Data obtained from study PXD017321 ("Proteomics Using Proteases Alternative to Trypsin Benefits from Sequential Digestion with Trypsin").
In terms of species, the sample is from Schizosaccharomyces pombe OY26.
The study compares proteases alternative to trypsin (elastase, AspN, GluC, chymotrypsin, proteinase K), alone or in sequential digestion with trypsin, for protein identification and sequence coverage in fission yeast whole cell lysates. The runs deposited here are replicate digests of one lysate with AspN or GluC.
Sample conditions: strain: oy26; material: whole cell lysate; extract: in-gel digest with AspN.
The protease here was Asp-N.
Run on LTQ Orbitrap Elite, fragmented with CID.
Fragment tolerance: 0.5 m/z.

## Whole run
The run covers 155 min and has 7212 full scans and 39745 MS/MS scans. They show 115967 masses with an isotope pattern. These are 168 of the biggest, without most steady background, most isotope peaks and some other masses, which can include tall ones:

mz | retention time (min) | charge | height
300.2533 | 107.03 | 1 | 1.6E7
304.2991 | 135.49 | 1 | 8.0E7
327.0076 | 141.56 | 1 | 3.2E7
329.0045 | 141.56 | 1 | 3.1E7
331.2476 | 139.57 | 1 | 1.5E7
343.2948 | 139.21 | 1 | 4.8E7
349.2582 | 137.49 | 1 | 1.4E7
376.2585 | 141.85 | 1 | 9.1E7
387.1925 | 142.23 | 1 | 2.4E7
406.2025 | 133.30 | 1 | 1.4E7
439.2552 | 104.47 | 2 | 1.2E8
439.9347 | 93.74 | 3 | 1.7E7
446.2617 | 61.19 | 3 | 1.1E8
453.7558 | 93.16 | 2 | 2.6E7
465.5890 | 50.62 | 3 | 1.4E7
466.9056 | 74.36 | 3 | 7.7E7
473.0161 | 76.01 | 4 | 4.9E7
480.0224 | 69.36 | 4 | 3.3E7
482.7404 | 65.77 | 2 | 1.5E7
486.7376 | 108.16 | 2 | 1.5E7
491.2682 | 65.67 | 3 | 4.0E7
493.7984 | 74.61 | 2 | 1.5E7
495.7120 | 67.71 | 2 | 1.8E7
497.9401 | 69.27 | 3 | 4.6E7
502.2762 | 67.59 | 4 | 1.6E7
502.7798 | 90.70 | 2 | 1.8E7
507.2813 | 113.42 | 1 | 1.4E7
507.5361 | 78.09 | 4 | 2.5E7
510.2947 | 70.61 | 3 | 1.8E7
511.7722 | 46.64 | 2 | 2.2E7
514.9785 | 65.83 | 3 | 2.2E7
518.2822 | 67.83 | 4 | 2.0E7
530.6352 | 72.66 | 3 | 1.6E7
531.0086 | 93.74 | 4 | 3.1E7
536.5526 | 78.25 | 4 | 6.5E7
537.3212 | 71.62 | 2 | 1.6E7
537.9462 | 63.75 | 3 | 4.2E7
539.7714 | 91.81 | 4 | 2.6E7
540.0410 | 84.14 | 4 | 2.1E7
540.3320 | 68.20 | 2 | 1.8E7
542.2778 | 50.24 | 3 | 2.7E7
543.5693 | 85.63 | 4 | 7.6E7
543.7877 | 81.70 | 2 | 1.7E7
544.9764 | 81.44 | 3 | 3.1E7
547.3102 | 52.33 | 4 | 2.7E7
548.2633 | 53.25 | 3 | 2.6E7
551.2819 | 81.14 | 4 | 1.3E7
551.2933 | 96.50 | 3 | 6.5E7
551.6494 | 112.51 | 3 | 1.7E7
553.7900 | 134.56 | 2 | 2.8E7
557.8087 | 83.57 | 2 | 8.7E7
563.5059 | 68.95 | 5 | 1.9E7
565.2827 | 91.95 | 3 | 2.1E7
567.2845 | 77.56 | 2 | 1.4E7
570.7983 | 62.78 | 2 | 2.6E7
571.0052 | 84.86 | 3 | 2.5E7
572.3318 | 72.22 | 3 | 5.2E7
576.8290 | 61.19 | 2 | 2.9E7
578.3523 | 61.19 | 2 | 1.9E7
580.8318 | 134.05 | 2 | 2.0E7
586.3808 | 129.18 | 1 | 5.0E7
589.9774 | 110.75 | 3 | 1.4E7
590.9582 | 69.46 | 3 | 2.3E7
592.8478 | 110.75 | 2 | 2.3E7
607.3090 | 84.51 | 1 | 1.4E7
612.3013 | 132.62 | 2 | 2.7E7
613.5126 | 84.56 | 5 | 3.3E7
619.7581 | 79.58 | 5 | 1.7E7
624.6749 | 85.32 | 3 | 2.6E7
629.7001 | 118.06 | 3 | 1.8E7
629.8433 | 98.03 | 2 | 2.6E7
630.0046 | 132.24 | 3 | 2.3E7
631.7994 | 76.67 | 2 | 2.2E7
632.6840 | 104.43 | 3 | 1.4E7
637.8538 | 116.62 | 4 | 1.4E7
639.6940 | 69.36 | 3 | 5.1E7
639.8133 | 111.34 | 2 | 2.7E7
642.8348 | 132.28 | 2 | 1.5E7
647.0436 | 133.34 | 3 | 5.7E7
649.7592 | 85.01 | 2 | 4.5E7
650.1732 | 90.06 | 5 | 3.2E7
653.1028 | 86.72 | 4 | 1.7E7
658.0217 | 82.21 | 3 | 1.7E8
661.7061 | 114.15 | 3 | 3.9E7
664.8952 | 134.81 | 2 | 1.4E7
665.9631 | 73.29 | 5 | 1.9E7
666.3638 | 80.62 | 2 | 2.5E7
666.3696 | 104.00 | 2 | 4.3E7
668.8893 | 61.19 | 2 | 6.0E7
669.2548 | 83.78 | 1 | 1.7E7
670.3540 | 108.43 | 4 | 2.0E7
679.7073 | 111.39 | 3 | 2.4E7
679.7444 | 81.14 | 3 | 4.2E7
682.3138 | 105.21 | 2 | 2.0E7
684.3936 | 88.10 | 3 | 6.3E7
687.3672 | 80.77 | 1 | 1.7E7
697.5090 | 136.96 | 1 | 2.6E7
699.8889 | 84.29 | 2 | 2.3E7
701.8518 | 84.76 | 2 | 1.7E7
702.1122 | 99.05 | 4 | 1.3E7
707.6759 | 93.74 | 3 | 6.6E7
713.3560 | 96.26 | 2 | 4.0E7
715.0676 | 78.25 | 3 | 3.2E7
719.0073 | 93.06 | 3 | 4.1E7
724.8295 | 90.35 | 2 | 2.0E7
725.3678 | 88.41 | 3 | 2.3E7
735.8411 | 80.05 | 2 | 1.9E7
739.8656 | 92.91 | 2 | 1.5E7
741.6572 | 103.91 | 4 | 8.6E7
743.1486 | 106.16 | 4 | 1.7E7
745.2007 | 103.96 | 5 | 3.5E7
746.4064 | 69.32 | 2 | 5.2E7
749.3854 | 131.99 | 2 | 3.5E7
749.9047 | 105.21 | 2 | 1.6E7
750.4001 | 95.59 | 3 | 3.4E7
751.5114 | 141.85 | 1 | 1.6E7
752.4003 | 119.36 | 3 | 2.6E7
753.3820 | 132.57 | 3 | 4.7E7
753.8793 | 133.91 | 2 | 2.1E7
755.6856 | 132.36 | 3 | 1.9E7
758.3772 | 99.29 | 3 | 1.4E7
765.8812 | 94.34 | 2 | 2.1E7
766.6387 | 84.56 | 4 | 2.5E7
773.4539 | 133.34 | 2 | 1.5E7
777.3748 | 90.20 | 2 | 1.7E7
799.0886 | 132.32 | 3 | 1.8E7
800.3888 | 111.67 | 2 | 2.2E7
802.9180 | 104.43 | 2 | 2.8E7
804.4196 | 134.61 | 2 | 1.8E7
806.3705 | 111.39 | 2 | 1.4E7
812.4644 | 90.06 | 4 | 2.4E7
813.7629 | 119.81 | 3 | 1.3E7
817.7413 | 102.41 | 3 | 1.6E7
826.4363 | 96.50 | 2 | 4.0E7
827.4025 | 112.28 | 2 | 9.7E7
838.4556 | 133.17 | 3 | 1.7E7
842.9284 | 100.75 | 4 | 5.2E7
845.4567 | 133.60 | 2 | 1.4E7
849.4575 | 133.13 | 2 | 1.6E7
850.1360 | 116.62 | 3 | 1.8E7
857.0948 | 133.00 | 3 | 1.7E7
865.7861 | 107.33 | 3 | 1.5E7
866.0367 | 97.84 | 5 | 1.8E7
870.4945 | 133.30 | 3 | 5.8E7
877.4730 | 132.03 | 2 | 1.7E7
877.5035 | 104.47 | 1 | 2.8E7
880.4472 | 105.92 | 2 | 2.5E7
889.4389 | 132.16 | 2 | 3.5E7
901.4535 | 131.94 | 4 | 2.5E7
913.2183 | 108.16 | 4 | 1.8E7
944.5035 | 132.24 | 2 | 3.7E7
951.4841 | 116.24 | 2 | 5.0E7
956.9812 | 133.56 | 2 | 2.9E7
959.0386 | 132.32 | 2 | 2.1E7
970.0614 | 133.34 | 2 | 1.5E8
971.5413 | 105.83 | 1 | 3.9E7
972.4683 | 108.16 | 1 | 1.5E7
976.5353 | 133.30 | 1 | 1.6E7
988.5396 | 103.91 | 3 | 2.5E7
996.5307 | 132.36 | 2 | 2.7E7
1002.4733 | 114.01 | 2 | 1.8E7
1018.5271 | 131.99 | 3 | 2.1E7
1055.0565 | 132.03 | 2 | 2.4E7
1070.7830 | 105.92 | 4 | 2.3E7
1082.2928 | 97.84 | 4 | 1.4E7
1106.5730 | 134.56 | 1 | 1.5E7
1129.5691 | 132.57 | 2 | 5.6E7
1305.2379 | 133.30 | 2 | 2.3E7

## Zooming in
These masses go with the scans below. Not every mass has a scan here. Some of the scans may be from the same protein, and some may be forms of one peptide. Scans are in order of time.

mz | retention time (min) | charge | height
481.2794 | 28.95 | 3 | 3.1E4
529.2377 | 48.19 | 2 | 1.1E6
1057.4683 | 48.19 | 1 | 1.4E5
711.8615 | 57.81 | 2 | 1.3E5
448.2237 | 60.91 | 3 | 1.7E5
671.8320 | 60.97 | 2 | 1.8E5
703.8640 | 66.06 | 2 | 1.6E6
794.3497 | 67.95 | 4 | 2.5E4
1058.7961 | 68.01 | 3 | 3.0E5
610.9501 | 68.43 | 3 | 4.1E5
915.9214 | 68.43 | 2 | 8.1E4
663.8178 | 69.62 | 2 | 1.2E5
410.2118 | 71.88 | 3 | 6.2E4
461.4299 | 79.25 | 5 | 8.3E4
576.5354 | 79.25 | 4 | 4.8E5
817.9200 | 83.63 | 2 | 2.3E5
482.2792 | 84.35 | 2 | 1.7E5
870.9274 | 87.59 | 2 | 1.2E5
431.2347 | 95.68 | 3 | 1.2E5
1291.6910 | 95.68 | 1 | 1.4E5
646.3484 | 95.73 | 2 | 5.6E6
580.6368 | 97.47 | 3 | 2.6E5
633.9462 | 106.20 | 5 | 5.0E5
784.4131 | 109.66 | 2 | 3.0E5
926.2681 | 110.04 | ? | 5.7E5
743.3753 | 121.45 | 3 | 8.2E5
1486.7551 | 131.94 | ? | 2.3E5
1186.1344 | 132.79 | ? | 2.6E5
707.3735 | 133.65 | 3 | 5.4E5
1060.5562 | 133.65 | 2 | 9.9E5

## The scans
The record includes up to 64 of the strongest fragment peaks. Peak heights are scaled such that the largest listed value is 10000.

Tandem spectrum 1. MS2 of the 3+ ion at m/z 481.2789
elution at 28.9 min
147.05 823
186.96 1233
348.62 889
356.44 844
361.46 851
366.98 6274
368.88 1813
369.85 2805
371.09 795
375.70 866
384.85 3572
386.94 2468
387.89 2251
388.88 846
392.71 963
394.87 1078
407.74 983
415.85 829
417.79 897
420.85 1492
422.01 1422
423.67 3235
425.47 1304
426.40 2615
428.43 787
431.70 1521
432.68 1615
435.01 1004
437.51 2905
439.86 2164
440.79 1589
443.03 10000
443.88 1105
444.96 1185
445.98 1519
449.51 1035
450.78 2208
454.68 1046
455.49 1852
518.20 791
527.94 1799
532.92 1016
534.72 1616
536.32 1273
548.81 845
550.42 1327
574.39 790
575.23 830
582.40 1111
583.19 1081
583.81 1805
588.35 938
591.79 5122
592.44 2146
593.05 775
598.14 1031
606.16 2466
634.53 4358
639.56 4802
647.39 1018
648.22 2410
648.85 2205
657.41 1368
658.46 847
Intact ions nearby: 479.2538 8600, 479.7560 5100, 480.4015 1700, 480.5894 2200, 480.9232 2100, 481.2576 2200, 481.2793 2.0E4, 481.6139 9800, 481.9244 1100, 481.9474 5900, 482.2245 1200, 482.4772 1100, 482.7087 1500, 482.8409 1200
Interpreted peaks:
y1+: 147.05
y9+++: 366.98
b6++: 392.71
y7++: 407.74
b7++: 428.43
y11+++: 443.03
b9++: 527.94
b10++: 591.79
b11-H2O++: 639.56
ID: DVEQRRAAKKLQ - about even
Source protein: CDP-diacylglycerol--inositol 3-phosphatidyltransferase (pis1, Q10153), if the peptide is right

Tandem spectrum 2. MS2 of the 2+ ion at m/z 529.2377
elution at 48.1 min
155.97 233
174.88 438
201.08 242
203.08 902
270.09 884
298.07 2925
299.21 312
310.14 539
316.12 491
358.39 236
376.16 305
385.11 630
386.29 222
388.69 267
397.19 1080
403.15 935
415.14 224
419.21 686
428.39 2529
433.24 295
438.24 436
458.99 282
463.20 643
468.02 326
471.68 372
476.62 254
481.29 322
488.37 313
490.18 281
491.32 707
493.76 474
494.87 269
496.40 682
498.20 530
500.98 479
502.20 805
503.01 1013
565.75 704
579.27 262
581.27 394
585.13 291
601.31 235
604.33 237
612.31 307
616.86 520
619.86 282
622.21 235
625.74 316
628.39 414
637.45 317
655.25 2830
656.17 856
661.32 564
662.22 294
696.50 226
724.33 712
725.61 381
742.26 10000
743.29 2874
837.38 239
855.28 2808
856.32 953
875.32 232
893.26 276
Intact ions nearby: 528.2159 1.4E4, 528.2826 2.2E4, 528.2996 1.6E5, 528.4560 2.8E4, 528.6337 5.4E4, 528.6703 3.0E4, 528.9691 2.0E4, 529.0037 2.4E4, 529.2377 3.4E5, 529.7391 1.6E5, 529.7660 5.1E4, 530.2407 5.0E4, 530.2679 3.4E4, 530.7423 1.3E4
Interpreted peaks:
b2+: 203.08
b3-H2O+: 298.07
y2+: 310.14
b3+: 316.12
b4-H2O+: 385.11
b4-H2O+ 13C: 386.29
y3+: 397.19
b4+: 403.15
y7++: 428.39
y5+: 655.25
y5+ 13C: 656.17
b6+: 661.32
b6+ 13C: 662.22
y6-H2O+: 724.33
y6+: 742.26
y6+ 13C: 743.29
y7-H2O+: 837.38
y7+: 855.28
y7+ 13C: 856.32
b8-H2O+: 893.26
ID: DSLSEESYK - almost certain
Source protein: Checkpoint signal transducer rad24 (rad24, P42656) (or a close relative)

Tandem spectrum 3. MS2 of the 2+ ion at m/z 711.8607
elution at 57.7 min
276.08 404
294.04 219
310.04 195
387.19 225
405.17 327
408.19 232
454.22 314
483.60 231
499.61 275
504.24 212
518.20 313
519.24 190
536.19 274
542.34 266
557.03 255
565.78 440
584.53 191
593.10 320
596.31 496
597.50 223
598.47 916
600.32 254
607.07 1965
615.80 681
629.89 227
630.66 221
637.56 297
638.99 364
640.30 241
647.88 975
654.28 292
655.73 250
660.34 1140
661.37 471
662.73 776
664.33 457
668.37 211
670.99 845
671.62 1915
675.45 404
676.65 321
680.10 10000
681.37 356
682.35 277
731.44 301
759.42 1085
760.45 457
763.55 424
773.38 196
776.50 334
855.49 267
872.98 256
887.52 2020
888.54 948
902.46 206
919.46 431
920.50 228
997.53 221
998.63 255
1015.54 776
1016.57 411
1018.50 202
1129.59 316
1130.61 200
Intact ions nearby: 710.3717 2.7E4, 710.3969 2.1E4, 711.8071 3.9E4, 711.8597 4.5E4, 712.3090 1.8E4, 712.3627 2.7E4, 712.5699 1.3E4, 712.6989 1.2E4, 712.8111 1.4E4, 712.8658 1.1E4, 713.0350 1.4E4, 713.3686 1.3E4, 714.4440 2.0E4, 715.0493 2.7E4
Interpreted peaks:
y2-H2O+: 276.08
y2+: 294.04
b3-H2O+: 387.19
b3+: 405.17
y3+: 408.19
b4+: 504.24
y4-H2O+: 518.20
y4+: 536.19
b5+: 660.34
b5+ 13C: 661.37
y5+: 664.33
a6+: 731.44
b6+: 759.42
b6+ 13C: 760.45
b7+: 887.52
b7+ 13C: 888.54
y7-NH3+: 902.46
y7+: 919.46
y7+ 13C: 920.50
b8-H2O+: 997.53
b8-NH3+: 998.63
b8+: 1015.54
b8+ 13C: 1016.57
y8+: 1018.50
ID: (ac)-SFQVRVKQNM(ox)Q - almost certain
Source protein: Protein yop1 (yop1, Q9UU91)

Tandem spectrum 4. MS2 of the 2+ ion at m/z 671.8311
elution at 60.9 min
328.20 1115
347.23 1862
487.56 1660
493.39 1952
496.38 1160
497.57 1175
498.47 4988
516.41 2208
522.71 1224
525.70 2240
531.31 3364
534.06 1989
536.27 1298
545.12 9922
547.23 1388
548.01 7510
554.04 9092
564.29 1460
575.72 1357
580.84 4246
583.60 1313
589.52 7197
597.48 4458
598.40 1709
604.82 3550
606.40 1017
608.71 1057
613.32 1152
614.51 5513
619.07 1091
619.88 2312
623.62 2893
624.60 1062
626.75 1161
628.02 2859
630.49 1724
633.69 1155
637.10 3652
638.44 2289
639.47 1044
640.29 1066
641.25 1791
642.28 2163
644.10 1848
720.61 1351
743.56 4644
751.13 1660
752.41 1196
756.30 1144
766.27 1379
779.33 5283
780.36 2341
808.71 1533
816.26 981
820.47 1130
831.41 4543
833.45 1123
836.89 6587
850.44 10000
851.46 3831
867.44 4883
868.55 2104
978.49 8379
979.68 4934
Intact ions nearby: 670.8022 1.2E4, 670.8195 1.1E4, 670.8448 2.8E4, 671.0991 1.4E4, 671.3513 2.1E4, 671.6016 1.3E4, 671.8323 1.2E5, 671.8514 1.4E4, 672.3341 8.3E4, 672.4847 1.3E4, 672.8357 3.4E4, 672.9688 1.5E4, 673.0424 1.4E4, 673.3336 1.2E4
Interpreted peaks:
y3-H2O+: 347.23
y4+: 493.39
y9++: 536.27
y5+: 564.29
b10++: 589.52
y10++: 614.51
b6+: 779.33
b6+ 13C: 780.36
b7-NH3+: 833.45
b7+: 850.44
b7+ 13C: 851.46
b8+: 978.49
b8+ 13C: 979.68
ID: DRAC(cam)YLAKQAF - almost certain
Source protein: Checkpoint signal transducer rad24 (rad24, P42656)

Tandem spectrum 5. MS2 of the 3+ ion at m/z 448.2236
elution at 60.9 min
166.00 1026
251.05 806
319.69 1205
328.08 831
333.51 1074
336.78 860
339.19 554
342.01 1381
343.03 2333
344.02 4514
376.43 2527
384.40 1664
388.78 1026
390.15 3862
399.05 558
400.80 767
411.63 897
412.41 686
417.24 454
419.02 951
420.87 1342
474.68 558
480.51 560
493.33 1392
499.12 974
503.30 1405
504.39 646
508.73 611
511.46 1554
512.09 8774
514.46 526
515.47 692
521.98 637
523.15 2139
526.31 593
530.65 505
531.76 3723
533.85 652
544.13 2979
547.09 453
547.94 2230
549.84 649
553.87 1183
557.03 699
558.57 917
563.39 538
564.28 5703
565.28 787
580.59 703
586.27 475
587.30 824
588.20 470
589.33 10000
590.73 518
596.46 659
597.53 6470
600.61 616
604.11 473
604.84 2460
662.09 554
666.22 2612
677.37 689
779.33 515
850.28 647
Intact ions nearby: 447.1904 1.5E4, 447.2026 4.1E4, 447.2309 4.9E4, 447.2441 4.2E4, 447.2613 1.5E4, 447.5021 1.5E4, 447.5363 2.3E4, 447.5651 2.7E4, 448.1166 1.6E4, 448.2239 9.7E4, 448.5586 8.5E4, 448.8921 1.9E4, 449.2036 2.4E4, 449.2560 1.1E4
The same neutral mass as scan 4, at another charge and at about the same time. Recurring here: that scan's b6+, b7+, b10++, y4+ and y5+.
Interpreted peaks:
y1+: 166.00
b5++: 333.51
y6++: 339.19
b3+: 343.03
b6++: 390.15
y7++: 420.87
y4+: 493.33
b4+: 503.30
b4+ 13C: 504.39
b9++: 553.87
y5+: 564.28
y5+ 13C: 565.28
b10++: 589.33
b5+: 666.22
y6+: 677.37
b6+: 779.33
b7+: 850.28
ID: DRAC(cam)YLAKQAF - almost certain
Source protein: Checkpoint signal transducer rad24 (rad24, P42656)

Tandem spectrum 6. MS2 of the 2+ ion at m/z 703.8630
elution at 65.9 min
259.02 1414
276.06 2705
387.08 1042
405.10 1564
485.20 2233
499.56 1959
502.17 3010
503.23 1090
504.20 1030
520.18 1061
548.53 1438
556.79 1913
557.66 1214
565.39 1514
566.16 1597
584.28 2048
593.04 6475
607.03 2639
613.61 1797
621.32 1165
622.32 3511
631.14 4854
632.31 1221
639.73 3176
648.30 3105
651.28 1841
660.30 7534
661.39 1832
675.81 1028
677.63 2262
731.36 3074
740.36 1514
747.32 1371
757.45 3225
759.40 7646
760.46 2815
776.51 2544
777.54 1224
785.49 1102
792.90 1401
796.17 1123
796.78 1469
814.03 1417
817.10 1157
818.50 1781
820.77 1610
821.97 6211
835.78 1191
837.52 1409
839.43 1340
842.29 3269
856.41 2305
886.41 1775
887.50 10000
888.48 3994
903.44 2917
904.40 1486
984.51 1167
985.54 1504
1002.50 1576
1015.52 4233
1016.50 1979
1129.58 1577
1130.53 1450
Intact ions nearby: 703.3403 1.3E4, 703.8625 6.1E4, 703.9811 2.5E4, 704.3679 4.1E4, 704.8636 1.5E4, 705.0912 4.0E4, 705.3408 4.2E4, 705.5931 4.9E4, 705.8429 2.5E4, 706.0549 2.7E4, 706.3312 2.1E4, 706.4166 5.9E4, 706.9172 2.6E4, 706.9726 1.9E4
Compared with scan 3, the neutral mass is about 16.00 Da lighter. The peaks in common include that scan's b3+, b4+, b5+, b6+, b7+ and b8+. Moved by the same mass: that scan's y4+ to 520.18, y5+ to 648.30, y7+ to 903.44, y8+ to 1002.50.
Interpreted peaks:
b2-H2O+: 259.02
b3-H2O+: 387.08
b3+: 405.10
y4-H2O+: 502.17
y4-H2O+ 13C: 503.23
b4+: 504.20
y4+: 520.18
y10++: 639.73
y5+: 648.30
b5+: 660.30
b5+ 13C: 661.39
y6+: 747.32
b6+: 759.40
b6+ 13C: 760.46
y7-NH3+: 886.41
b7+: 887.50
b7+ 13C: 888.48
y7+: 903.44
y7+ 13C: 904.40
y8-NH3+: 985.54
y8+: 1002.50
b8+: 1015.52
b8+ 13C: 1016.50
b9+: 1129.58
ID: (ac)-SFQVRVKQNMQ - almost certain
Source protein: Protein yop1 (yop1, Q9UU91)

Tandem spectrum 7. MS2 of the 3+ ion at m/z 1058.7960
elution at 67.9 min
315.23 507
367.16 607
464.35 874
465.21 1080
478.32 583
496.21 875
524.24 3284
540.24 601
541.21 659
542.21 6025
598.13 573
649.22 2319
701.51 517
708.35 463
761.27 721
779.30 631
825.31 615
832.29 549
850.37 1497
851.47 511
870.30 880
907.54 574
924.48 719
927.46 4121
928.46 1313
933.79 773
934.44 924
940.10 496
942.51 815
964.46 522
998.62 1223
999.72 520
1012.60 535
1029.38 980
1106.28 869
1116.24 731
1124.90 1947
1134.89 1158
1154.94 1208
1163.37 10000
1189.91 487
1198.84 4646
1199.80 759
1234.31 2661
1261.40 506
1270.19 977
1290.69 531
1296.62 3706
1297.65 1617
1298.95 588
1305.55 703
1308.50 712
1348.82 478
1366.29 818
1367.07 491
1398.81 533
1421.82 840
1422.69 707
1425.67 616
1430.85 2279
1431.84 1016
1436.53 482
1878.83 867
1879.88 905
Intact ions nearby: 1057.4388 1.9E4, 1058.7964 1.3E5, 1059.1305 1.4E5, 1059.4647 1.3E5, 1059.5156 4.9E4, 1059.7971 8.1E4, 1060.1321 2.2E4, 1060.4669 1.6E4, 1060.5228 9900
Interpreted peaks:
y3+: 315.23
y9++: 464.35
y13++: 649.22
y7+: 701.51
b7+: 708.35
b8-H2O+: 761.27
b8+: 779.30
b9-H2O+: 832.29
b9+: 850.37
b9+ 13C: 851.47
y17++: 870.30
b10+: 907.54
y9+: 927.46
y9+ 13C: 928.46
y19++: 933.79
b20++: 940.10
b11+: 964.46
y10+ or y20++: 998.62
y22++: 1106.28
b24++: 1124.90
y23++: 1134.89
y24++: 1163.37
y25++: 1198.84
y26++: 1234.31
y13+: 1296.62
y13+ 13C: 1297.65
b14+: 1308.50
y29++: 1348.82
b29++: 1366.29
b30-H2O++ or y30-NH3++: 1421.82
b30++: 1430.85
b16+: 1436.53
b20+: 1878.83
b20+ 13C: 1879.88
ID: DAEYSAAAAGGNTEGAQENAPSNAPEGEAEPKA - highly likely
Source protein: Checkpoint signal transducer rad24 (rad24, P42656)

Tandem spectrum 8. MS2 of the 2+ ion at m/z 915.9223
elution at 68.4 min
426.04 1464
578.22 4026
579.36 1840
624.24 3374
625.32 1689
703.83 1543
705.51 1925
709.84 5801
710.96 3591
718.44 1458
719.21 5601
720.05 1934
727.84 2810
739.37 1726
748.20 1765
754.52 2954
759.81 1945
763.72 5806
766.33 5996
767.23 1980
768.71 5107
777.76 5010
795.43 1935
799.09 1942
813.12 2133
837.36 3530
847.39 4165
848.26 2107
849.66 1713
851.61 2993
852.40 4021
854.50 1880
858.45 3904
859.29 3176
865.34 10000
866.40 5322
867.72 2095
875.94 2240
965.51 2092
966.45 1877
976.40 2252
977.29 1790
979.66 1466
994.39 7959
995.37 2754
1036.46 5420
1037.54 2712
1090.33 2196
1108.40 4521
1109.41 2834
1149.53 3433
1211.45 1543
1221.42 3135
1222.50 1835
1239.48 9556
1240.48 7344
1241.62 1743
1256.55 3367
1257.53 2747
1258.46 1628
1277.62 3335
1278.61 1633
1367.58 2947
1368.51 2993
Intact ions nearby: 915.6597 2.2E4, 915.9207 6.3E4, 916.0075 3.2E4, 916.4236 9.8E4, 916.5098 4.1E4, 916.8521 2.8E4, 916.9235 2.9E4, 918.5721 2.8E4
Interpreted peaks:
b4+: 578.22
b4+ 13C: 579.36
b12++: 727.84
b6-H2O+: 748.20
b6+: 766.33
b6+ 13C: 767.23
y8+: 837.36
y15++: 851.61
b7+: 865.34
b7+ 13C: 866.40
y9+: 966.45
b8-H2O+: 976.40
b8-H2O+ 13C: 977.29
b8+: 994.39
b8+ 13C: 995.37
b9-H2O+: 1090.33
b9+: 1108.40
b9+ 13C: 1109.41
a10+: 1211.45
b10-H2O+: 1221.42
b10-H2O+ 13C: 1222.50
b10+: 1239.48
b10+ 13C: 1240.48
b11+: 1367.58
b11+ 13C: 1368.51
ID: ERYEGMVENMKSVAST - almost certain
Source protein: Checkpoint signal transducer rad24 (rad24, P42656)

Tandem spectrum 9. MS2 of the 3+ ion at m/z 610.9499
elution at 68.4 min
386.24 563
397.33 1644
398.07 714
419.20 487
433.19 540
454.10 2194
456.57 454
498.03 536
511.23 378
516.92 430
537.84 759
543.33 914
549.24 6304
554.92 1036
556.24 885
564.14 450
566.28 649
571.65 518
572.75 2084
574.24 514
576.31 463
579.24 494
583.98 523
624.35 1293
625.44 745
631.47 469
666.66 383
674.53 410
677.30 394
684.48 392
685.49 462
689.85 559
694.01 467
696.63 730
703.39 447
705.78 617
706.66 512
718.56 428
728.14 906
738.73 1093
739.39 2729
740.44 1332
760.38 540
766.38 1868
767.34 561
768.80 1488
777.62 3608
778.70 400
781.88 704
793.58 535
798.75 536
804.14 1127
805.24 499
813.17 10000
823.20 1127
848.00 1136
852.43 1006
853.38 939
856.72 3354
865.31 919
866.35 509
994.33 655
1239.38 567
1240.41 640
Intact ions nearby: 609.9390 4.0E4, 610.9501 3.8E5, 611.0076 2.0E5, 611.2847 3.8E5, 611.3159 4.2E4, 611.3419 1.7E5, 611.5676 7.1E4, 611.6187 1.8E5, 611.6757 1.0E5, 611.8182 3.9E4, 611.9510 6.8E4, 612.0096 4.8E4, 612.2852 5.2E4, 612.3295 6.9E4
The same neutral mass as scan 8, in a different charge state and at about the same time. Shared peaks include that scan's b6+, b7+, b8+, b10+ and b12++.
Interpreted peaks:
y8++: 419.20
b9++: 554.92
b11++: 684.48
b12++: 728.14
b6+: 766.38
b6+ 13C: 767.34
b13-NH3++ or b13-H2O++: 768.80
b13++: 777.62
b14-H2O++: 804.14
b14++: 813.17
b15++: 856.72
b7+: 865.31
b7+ 13C: 866.35
b8+: 994.33
b10+: 1239.38
ID: ERYEGMVENMKSVAST - almost certain
Source protein: Checkpoint signal transducer rad24 (rad24, P42656)

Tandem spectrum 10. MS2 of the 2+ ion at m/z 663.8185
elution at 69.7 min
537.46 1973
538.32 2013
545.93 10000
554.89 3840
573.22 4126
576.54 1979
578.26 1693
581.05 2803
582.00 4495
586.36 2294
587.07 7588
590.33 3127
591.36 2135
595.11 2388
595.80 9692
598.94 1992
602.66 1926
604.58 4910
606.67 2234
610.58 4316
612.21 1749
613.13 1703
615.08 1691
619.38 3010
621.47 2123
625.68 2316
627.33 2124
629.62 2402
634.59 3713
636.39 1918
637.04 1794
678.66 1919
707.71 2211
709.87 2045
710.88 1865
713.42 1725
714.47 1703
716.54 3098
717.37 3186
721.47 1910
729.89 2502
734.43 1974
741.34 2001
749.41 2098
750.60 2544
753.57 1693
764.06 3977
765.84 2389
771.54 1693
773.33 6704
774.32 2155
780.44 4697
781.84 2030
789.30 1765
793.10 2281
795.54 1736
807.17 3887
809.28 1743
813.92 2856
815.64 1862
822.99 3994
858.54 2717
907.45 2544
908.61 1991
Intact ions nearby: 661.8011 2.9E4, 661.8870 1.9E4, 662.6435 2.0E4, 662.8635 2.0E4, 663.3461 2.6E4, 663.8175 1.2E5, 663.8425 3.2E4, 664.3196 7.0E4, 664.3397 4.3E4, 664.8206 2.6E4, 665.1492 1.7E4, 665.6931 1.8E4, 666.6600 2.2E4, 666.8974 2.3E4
Interpreted peaks:
b5-NH3+: 578.26
b5+: 595.11
b8+: 907.45
ID: DDLNHVNVNSVT - less likely
Source protein: Uncharacterized protein C691.05c (pi030, O13621), if the peptide is right

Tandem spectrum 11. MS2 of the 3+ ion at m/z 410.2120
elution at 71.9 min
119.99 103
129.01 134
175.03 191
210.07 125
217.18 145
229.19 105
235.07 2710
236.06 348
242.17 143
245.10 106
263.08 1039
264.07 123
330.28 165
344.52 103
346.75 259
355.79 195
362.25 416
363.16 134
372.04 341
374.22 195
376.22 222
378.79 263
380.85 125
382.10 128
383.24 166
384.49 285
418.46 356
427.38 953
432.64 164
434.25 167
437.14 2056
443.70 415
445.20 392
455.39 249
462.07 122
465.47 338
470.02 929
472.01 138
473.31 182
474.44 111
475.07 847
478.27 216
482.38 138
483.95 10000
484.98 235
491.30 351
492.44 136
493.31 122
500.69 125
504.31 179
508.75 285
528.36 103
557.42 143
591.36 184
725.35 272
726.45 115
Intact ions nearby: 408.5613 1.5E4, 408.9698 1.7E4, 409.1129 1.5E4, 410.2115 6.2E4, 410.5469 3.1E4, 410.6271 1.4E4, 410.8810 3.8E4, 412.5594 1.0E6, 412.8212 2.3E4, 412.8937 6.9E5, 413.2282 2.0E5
Interpreted peaks:
a2+: 235.07
b2+: 263.08
y3+: 362.25
y3+ 13C: 363.16
b3+: 376.22
y7++: 427.38
y8++: 483.95
y4+: 491.30
y4+ 13C: 492.44
y6+: 725.35
y6+ 13C: 726.45
ID: DFLKSFETNK - almost certain
Source protein: Uncharacterized protein C630.12 (SPAC630.12, Q9UUH0)

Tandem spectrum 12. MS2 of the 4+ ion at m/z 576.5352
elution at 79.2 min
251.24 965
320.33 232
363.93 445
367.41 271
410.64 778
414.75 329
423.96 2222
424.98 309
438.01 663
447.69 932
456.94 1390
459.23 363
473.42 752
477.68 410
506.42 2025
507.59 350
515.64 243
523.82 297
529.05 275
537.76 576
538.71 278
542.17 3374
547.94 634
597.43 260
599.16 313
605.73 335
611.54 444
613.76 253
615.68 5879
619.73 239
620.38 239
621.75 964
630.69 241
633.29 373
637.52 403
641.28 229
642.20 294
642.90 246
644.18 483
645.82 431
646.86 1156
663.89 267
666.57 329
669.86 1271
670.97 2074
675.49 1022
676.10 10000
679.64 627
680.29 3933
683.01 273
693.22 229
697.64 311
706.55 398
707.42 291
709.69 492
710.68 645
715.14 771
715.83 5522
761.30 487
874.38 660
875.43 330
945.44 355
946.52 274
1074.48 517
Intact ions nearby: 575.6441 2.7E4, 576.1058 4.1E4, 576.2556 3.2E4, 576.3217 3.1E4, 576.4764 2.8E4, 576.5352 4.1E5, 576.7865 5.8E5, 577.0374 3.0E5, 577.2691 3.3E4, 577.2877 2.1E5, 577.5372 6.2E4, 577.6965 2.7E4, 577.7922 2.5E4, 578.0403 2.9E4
Interpreted peaks:
a2+: 251.24
b3-H2O+ or y4-H2O+: 423.96
y12-H2O+++ or y8-H2O++: 447.69
y8++: 456.94
y9++: 506.42
y10++: 542.17
y11++: 615.68
y16+++ or b15+++: 621.75
b10++: 646.86
y17-H2O+++: 669.86
y12-H2O++: 670.97
y17+++: 676.10
y12++: 680.29
y13++ or b12-H2O++: 715.83
b5+: 761.30
b6+: 874.38
b6+ 13C: 875.43
b7+: 945.44
b7+ 13C: 946.52
b8+: 1074.48
ID: DYYRYLAEFAVGEKRQHSA - almost certain
Source protein: Checkpoint signal transducer rad24 (rad24, P42656)

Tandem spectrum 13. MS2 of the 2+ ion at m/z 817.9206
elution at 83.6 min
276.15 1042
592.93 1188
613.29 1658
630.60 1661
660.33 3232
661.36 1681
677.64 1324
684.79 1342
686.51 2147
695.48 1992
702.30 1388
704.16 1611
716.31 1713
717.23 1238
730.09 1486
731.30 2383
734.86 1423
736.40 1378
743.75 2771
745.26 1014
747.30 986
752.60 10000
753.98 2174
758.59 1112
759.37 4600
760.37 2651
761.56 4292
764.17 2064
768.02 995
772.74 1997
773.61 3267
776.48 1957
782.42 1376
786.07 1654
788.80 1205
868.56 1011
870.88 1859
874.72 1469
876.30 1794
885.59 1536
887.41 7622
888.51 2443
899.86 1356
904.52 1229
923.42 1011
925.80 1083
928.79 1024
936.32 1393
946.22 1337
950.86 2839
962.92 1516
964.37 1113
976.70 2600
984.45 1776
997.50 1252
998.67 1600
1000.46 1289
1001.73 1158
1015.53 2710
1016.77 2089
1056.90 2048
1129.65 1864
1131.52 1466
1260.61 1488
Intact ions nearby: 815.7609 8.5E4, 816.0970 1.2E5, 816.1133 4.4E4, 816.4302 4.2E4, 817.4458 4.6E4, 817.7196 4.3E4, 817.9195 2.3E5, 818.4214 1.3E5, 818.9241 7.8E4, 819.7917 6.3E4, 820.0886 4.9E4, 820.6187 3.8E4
Compared with scan 6, the neutral mass is about 228.12 Da heavier. Shared peaks include scan 6's b5+, b6+, b7+, b8+ and b9+. Shifted by that mass: that scan's y5+ to 876.30 (y7+ here), y7+ to 1131.52 (y9+ here).
Interpreted peaks:
b5+: 660.33
b5+ 13C: 661.36
b12++: 752.60
b6+: 759.37
b6+ 13C: 760.37
y7+: 876.30
b7+: 887.41
b7+ 13C: 888.51
b8-H2O+: 997.50
b8+: 1015.53
b9+: 1129.65
y9+: 1131.52
b10+: 1260.61
ID: (ac)-SFQVRVKQNMQDL - almost certain
Source protein: Protein yop1 (yop1, Q9UU91)

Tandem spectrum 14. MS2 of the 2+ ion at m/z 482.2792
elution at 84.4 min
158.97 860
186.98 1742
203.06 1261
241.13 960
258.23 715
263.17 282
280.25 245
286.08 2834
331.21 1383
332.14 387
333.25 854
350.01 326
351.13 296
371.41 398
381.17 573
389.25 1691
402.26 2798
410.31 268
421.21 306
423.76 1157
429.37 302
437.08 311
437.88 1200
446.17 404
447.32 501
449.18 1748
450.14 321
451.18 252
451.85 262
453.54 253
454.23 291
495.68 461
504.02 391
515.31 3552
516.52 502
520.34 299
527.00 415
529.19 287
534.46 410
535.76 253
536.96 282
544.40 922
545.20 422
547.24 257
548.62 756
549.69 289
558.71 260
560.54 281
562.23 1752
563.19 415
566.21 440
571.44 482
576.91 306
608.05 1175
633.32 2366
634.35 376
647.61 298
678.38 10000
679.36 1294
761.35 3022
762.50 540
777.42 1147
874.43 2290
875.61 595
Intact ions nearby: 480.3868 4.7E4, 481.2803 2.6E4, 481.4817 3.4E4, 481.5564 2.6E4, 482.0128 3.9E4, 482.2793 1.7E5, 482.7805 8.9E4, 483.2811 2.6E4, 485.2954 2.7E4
Interpreted peaks:
a2+: 158.97
b2+: 186.98
y2+: 203.06
b3+: 286.08
y3+: 331.21
y7++: 389.25
y4+: 402.26
b8++: 437.88
b4+: 449.18
b4+ 13C: 450.14
y5+: 515.31
b5+: 562.23
b5+ 13C: 563.19
b6+: 633.32
b6+ 13C: 634.35
y6+: 678.38
y6+ 13C: 679.36
b7+: 761.35
b7+ 13C: 762.50
y7+: 777.42
b8+: 874.43
b8+ 13C: 875.61
ID: DAVYLAKLA - almost certain
Source protein: Checkpoint signal transducer rad24 (rad24, P42656)

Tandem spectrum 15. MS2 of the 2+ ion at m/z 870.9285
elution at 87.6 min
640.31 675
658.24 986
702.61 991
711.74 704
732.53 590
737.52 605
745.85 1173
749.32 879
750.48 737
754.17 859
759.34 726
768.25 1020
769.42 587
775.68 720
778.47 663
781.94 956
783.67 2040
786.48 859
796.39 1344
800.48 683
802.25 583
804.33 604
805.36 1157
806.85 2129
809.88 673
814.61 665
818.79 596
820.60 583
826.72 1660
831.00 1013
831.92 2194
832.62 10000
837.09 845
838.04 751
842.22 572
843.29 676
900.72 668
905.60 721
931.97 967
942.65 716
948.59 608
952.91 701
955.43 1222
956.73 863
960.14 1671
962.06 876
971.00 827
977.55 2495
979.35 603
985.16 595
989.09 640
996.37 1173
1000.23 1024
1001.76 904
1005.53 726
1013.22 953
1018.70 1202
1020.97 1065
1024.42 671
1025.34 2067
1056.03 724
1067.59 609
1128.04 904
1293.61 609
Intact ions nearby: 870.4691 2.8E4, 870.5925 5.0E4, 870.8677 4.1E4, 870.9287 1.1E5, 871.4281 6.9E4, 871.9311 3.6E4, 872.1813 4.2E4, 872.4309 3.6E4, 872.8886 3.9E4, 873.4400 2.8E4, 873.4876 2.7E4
Interpreted peaks:
b5-H2O+: 640.31
b5+: 658.24
b6+: 786.48
y8+: 955.43
b10+: 1293.61
ID: (ac)-MNEKLQSYEKQLTS - about even
Source protein: Uncharacterized protein C691.05c (pi030, O13621), if the peptide is right

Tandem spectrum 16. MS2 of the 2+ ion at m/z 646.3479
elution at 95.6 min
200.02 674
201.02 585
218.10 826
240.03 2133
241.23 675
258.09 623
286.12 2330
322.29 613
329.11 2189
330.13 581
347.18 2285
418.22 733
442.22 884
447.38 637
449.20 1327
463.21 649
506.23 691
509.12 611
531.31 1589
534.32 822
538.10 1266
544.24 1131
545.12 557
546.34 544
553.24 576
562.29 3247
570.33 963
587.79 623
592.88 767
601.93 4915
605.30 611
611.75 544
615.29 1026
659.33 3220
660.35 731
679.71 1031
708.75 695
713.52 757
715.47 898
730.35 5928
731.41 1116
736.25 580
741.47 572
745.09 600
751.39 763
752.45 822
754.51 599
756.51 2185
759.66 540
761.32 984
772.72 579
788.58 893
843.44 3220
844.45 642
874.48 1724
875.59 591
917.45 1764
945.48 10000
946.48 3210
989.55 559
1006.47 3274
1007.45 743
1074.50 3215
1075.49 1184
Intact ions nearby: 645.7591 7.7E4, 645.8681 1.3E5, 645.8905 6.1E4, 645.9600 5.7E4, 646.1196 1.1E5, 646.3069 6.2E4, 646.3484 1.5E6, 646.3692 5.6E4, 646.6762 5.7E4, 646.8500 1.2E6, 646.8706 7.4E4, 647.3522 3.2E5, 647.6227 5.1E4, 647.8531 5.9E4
Compared with scan 14, the neutral mass is about 328.14 Da heavier. Shared peaks include that scan's b3+, b4+, b5+, b7+ and b8+. Moved by the same mass, divided by the ion's charge: scan 14's b8++ to 601.93 (b11++ here), y2+ to 531.31 (y5+ here), y3+ to 659.33 (y6+ here), y4+ to 730.35 (y7+ here), y5+ to 843.44 (y8+ here).
Interpreted peaks:
y2-H2O+: 200.02
y2+: 218.10
a3+: 258.09
b3+: 286.12
y3-H2O+: 329.11
y3+: 347.18
y4+: 418.22
b4+: 449.20
y5+: 531.31
a5+: 534.32
b5-H2O+: 544.24
y10++: 553.24
b5+: 562.29
b11++: 601.93
a6+: 605.30
b6-H2O+: 615.29
y6+: 659.33
y6+ 13C: 660.35
y7+: 730.35
y7+ 13C: 731.41
b7+: 761.32
y8+: 843.44
y8+ 13C: 844.45
b8+: 874.48
b8+ 13C: 875.59
b9+: 945.48
b9+ 13C: 946.48
y9-NH3+: 989.55
y9+: 1006.47
y9+ 13C: 1007.45
b10+: 1074.50
b10+ 13C: 1075.49
ID: DAVYLAKLAEQA - almost certain
Source protein: Checkpoint signal transducer rad24 (rad24, P42656)

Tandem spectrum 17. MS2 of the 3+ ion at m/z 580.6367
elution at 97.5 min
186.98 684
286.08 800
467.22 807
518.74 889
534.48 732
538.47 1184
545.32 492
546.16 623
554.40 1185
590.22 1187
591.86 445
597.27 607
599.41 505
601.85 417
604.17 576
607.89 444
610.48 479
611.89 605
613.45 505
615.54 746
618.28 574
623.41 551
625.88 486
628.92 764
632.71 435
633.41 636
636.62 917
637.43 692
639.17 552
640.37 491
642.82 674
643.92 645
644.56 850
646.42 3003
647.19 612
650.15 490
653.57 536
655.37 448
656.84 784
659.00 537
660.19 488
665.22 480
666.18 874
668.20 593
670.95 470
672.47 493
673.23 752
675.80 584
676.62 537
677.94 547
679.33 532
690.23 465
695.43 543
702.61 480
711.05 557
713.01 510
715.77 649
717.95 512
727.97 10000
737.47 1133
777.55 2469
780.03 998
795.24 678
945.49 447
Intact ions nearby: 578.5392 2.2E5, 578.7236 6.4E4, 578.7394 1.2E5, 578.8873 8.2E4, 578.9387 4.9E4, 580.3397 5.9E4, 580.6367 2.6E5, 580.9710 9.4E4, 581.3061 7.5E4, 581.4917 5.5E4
Compared with scan 16, this peptide measures about 448.21 Da heavier. The peaks in common include that scan's b3+ and b9+. Shifted by that mass, divided by the ion's charge: that scan's y2+ to 666.18 (y5+ here), y3+ to 795.24 (y6+ here), y10++ to 777.55 (y13++ here).
Interpreted peaks:
b2+: 186.98
b3+: 286.08
y3+: 467.22
y13+++: 518.74
y9++: 554.40
y10++: 590.22
b6+: 633.41
y11++: 646.42
y5+: 666.18
y12++: 727.97
y13++: 777.55
b14++: 780.03
y6+: 795.24
b9+: 945.49
ID: DAVYLAKLAEQAERY - almost certain
Source protein: Checkpoint signal transducer rad24 (rad24, P42656)

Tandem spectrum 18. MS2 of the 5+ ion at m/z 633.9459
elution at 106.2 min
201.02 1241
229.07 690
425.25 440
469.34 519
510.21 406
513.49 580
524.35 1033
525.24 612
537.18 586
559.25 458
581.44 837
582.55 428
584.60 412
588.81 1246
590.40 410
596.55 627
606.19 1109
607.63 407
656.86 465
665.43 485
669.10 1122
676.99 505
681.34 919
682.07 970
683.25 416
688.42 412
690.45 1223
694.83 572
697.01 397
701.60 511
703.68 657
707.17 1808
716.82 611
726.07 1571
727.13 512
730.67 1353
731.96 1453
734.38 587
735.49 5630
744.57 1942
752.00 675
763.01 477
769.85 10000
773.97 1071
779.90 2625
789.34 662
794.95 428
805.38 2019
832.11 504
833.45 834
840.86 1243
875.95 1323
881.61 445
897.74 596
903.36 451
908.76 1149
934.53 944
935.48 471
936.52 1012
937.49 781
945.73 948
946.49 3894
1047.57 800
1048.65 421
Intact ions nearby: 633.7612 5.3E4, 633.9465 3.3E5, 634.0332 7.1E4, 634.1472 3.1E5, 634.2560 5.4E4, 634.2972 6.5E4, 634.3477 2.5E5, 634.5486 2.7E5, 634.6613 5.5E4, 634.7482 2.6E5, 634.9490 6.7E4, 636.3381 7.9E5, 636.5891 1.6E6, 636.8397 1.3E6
Interpreted peaks:
a2+: 201.02
b2+: 229.07
b4-H2O+: 425.25
b5-H2O+: 524.35
y11++: 690.45
y12++: 726.07
y13++: 769.85
b14++: 779.90
y6+: 789.34
y14++: 805.38
y15++: 840.86
y16++: 897.74
y24+++: 908.76
y7+: 936.52
ID: DILTVLEKHLIPNAASAESKVFYYKMKG - almost certain
Source protein: Checkpoint signal transducer rad24 (rad24, P42656)

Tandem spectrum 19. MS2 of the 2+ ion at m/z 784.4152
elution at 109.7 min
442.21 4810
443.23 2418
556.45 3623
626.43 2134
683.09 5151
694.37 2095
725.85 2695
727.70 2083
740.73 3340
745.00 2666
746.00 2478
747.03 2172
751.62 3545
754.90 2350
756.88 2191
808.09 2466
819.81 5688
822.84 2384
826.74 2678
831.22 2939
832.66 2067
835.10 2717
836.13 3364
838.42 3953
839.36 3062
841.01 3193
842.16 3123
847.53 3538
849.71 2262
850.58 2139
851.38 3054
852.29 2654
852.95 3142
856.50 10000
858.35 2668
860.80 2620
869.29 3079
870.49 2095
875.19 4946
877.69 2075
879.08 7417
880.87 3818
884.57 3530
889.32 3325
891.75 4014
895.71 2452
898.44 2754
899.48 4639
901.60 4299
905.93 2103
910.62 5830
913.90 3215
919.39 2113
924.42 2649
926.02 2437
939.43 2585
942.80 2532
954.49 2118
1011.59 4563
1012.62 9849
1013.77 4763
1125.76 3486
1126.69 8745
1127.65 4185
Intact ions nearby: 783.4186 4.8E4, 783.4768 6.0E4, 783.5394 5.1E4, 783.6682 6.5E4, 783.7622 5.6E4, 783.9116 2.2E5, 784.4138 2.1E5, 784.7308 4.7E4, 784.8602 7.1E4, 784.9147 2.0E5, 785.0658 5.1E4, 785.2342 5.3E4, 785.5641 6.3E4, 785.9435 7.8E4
Interpreted peaks: none made
ID: unidentified

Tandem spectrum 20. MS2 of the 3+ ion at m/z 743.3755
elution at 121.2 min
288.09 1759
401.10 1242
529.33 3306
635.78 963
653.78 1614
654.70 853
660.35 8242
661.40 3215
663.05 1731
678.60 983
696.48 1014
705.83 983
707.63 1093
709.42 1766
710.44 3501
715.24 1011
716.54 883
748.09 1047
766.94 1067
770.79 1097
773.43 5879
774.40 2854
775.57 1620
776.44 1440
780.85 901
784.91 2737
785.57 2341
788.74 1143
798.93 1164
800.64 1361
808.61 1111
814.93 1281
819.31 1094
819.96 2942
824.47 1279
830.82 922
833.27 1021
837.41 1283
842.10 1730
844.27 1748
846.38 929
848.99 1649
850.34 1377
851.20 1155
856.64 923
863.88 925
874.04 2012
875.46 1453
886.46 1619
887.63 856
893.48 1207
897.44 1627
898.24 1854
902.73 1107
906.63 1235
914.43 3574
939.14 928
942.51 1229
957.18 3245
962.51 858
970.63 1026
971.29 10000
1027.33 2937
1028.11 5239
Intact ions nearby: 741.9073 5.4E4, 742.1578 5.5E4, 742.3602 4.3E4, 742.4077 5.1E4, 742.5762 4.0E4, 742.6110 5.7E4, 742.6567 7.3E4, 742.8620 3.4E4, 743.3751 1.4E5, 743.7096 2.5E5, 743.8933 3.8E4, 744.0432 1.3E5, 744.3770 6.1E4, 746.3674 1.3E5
Interpreted peaks:
y2+ or a3+: 288.09
y4+: 529.33
y5+: 660.35
y5+ 13C: 661.40
y6+: 773.43
y6+ 13C: 774.40
b14++ or y13++: 784.91
y14++: 848.99
b15++: 850.34
y7+: 886.46
y7+ 13C: 887.63
b16++: 914.43
y16++: 957.18
b17++: 971.29
ID: DSLSEESYKDSTLIMQLLR - almost certain
Source protein: Checkpoint signal transducer rad24 (rad24, P42656) (or a close relative)

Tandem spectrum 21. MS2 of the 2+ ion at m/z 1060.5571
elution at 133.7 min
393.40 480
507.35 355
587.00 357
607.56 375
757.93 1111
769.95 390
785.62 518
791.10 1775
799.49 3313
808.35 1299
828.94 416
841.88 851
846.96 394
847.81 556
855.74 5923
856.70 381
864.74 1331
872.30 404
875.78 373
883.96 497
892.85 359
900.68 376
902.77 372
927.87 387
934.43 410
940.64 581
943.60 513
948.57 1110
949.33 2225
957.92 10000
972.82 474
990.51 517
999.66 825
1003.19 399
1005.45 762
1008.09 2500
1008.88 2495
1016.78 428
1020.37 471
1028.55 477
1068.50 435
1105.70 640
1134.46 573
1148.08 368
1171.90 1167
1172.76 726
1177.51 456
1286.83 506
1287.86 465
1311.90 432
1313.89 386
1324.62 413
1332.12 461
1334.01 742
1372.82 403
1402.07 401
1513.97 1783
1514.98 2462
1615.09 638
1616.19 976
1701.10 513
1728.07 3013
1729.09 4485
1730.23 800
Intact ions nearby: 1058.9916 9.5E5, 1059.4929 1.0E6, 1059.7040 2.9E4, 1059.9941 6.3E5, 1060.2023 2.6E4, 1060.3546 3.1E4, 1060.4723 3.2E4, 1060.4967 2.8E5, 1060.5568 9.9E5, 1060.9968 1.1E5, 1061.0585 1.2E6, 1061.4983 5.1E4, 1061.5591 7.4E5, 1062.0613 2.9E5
Interpreted peaks:
y3+: 393.40
y5+: 607.56
b14++: 808.35
b15-H2O++: 855.74
b15++: 864.74
b8+: 902.77
y8+ or b16-NH3++: 949.33
b16++: 957.92
y17++: 1003.19
b17++: 1008.09
y9+: 1105.70
b10+: 1171.90
b10+ 13C: 1172.76
b11+: 1286.83
b11+ 13C: 1287.86
y11-H2O+: 1313.89
a12+: 1372.82
b13+: 1513.97
b14+: 1615.09
b15+: 1728.07
ID: DSTLIMQLLRDNLTLWTS - almost certain
Source protein: Checkpoint signal transducer rad24 (rad24, P42656) (or a close relative)

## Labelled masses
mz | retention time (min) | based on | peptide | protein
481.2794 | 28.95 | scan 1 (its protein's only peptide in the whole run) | DVEQRRAAKKLQ (uncertain) | pis1, if the peptide is right (rests on one peptide)
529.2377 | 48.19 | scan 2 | DSLSEESYK | rad24 (or a close relative)
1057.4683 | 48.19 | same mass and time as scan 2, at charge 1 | DSLSEESYK | rad24 (or a close relative)
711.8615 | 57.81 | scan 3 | (ac)-SFQVRVKQNM(ox)Q | yop1
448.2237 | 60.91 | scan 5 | DRAC(cam)YLAKQAF | rad24
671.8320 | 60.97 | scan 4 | DRAC(cam)YLAKQAF | rad24
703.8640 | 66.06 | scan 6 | (ac)-SFQVRVKQNMQ | yop1
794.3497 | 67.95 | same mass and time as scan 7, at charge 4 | DAEYSAAAAGGNTEGAQENAPSNAPEGEAEPKA | rad24
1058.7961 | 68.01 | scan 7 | DAEYSAAAAGGNTEGAQENAPSNAPEGEAEPKA | rad24
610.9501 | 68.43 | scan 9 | ERYEGMVENMKSVAST | rad24
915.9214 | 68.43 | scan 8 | ERYEGMVENMKSVAST | rad24
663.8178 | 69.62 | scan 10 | DDLNHVNVNSVT (only a guess) | pi030, if the peptide is right
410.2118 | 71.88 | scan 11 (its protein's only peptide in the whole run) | DFLKSFETNK | SPAC630.12 (rests on one peptide)
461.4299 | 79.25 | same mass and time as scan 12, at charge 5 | DYYRYLAEFAVGEKRQHSA | rad24
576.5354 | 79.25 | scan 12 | DYYRYLAEFAVGEKRQHSA | rad24
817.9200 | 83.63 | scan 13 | (ac)-SFQVRVKQNMQDL | yop1
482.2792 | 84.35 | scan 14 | DAVYLAKLA | rad24
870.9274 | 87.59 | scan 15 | (ac)-MNEKLQSYEKQLTS (only a guess) | pi030, if the peptide is right
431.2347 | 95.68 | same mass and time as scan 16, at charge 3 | DAVYLAKLAEQA | rad24
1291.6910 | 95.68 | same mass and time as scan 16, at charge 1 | DAVYLAKLAEQA | rad24
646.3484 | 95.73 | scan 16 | DAVYLAKLAEQA | rad24
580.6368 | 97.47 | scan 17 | DAVYLAKLAEQAERY | rad24
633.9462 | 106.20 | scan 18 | DILTVLEKHLIPNAASAESKVFYYKMKG | rad24
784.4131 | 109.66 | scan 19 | unknown | -
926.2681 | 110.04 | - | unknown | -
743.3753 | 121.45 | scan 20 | DSLSEESYKDSTLIMQLLR | rad24 (or a close relative)
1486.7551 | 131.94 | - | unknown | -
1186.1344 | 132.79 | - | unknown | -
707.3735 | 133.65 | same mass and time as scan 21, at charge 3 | DSTLIMQLLRDNLTLWTS | rad24 (or a close relative)
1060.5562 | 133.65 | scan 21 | DSTLIMQLLRDNLTLWTS | rad24 (or a close relative)

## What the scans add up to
- Scans 2, 4, 5, 7, 8, 9, 12, 14, 16, 17, 18, 20 and 21: 11 peptides of Checkpoint signal transducer rad24 (rad24, P42656). These scans cover residues 8-35, 101-147, 191-201 and 209-268 of its 270 residues. 3 of the peptides could also come from a close relative.
- Scans 3, 6 and 13: 2 peptides of Protein yop1 (yop1, Q9UU91). These scans cover residues 2-14 of its 182 residues.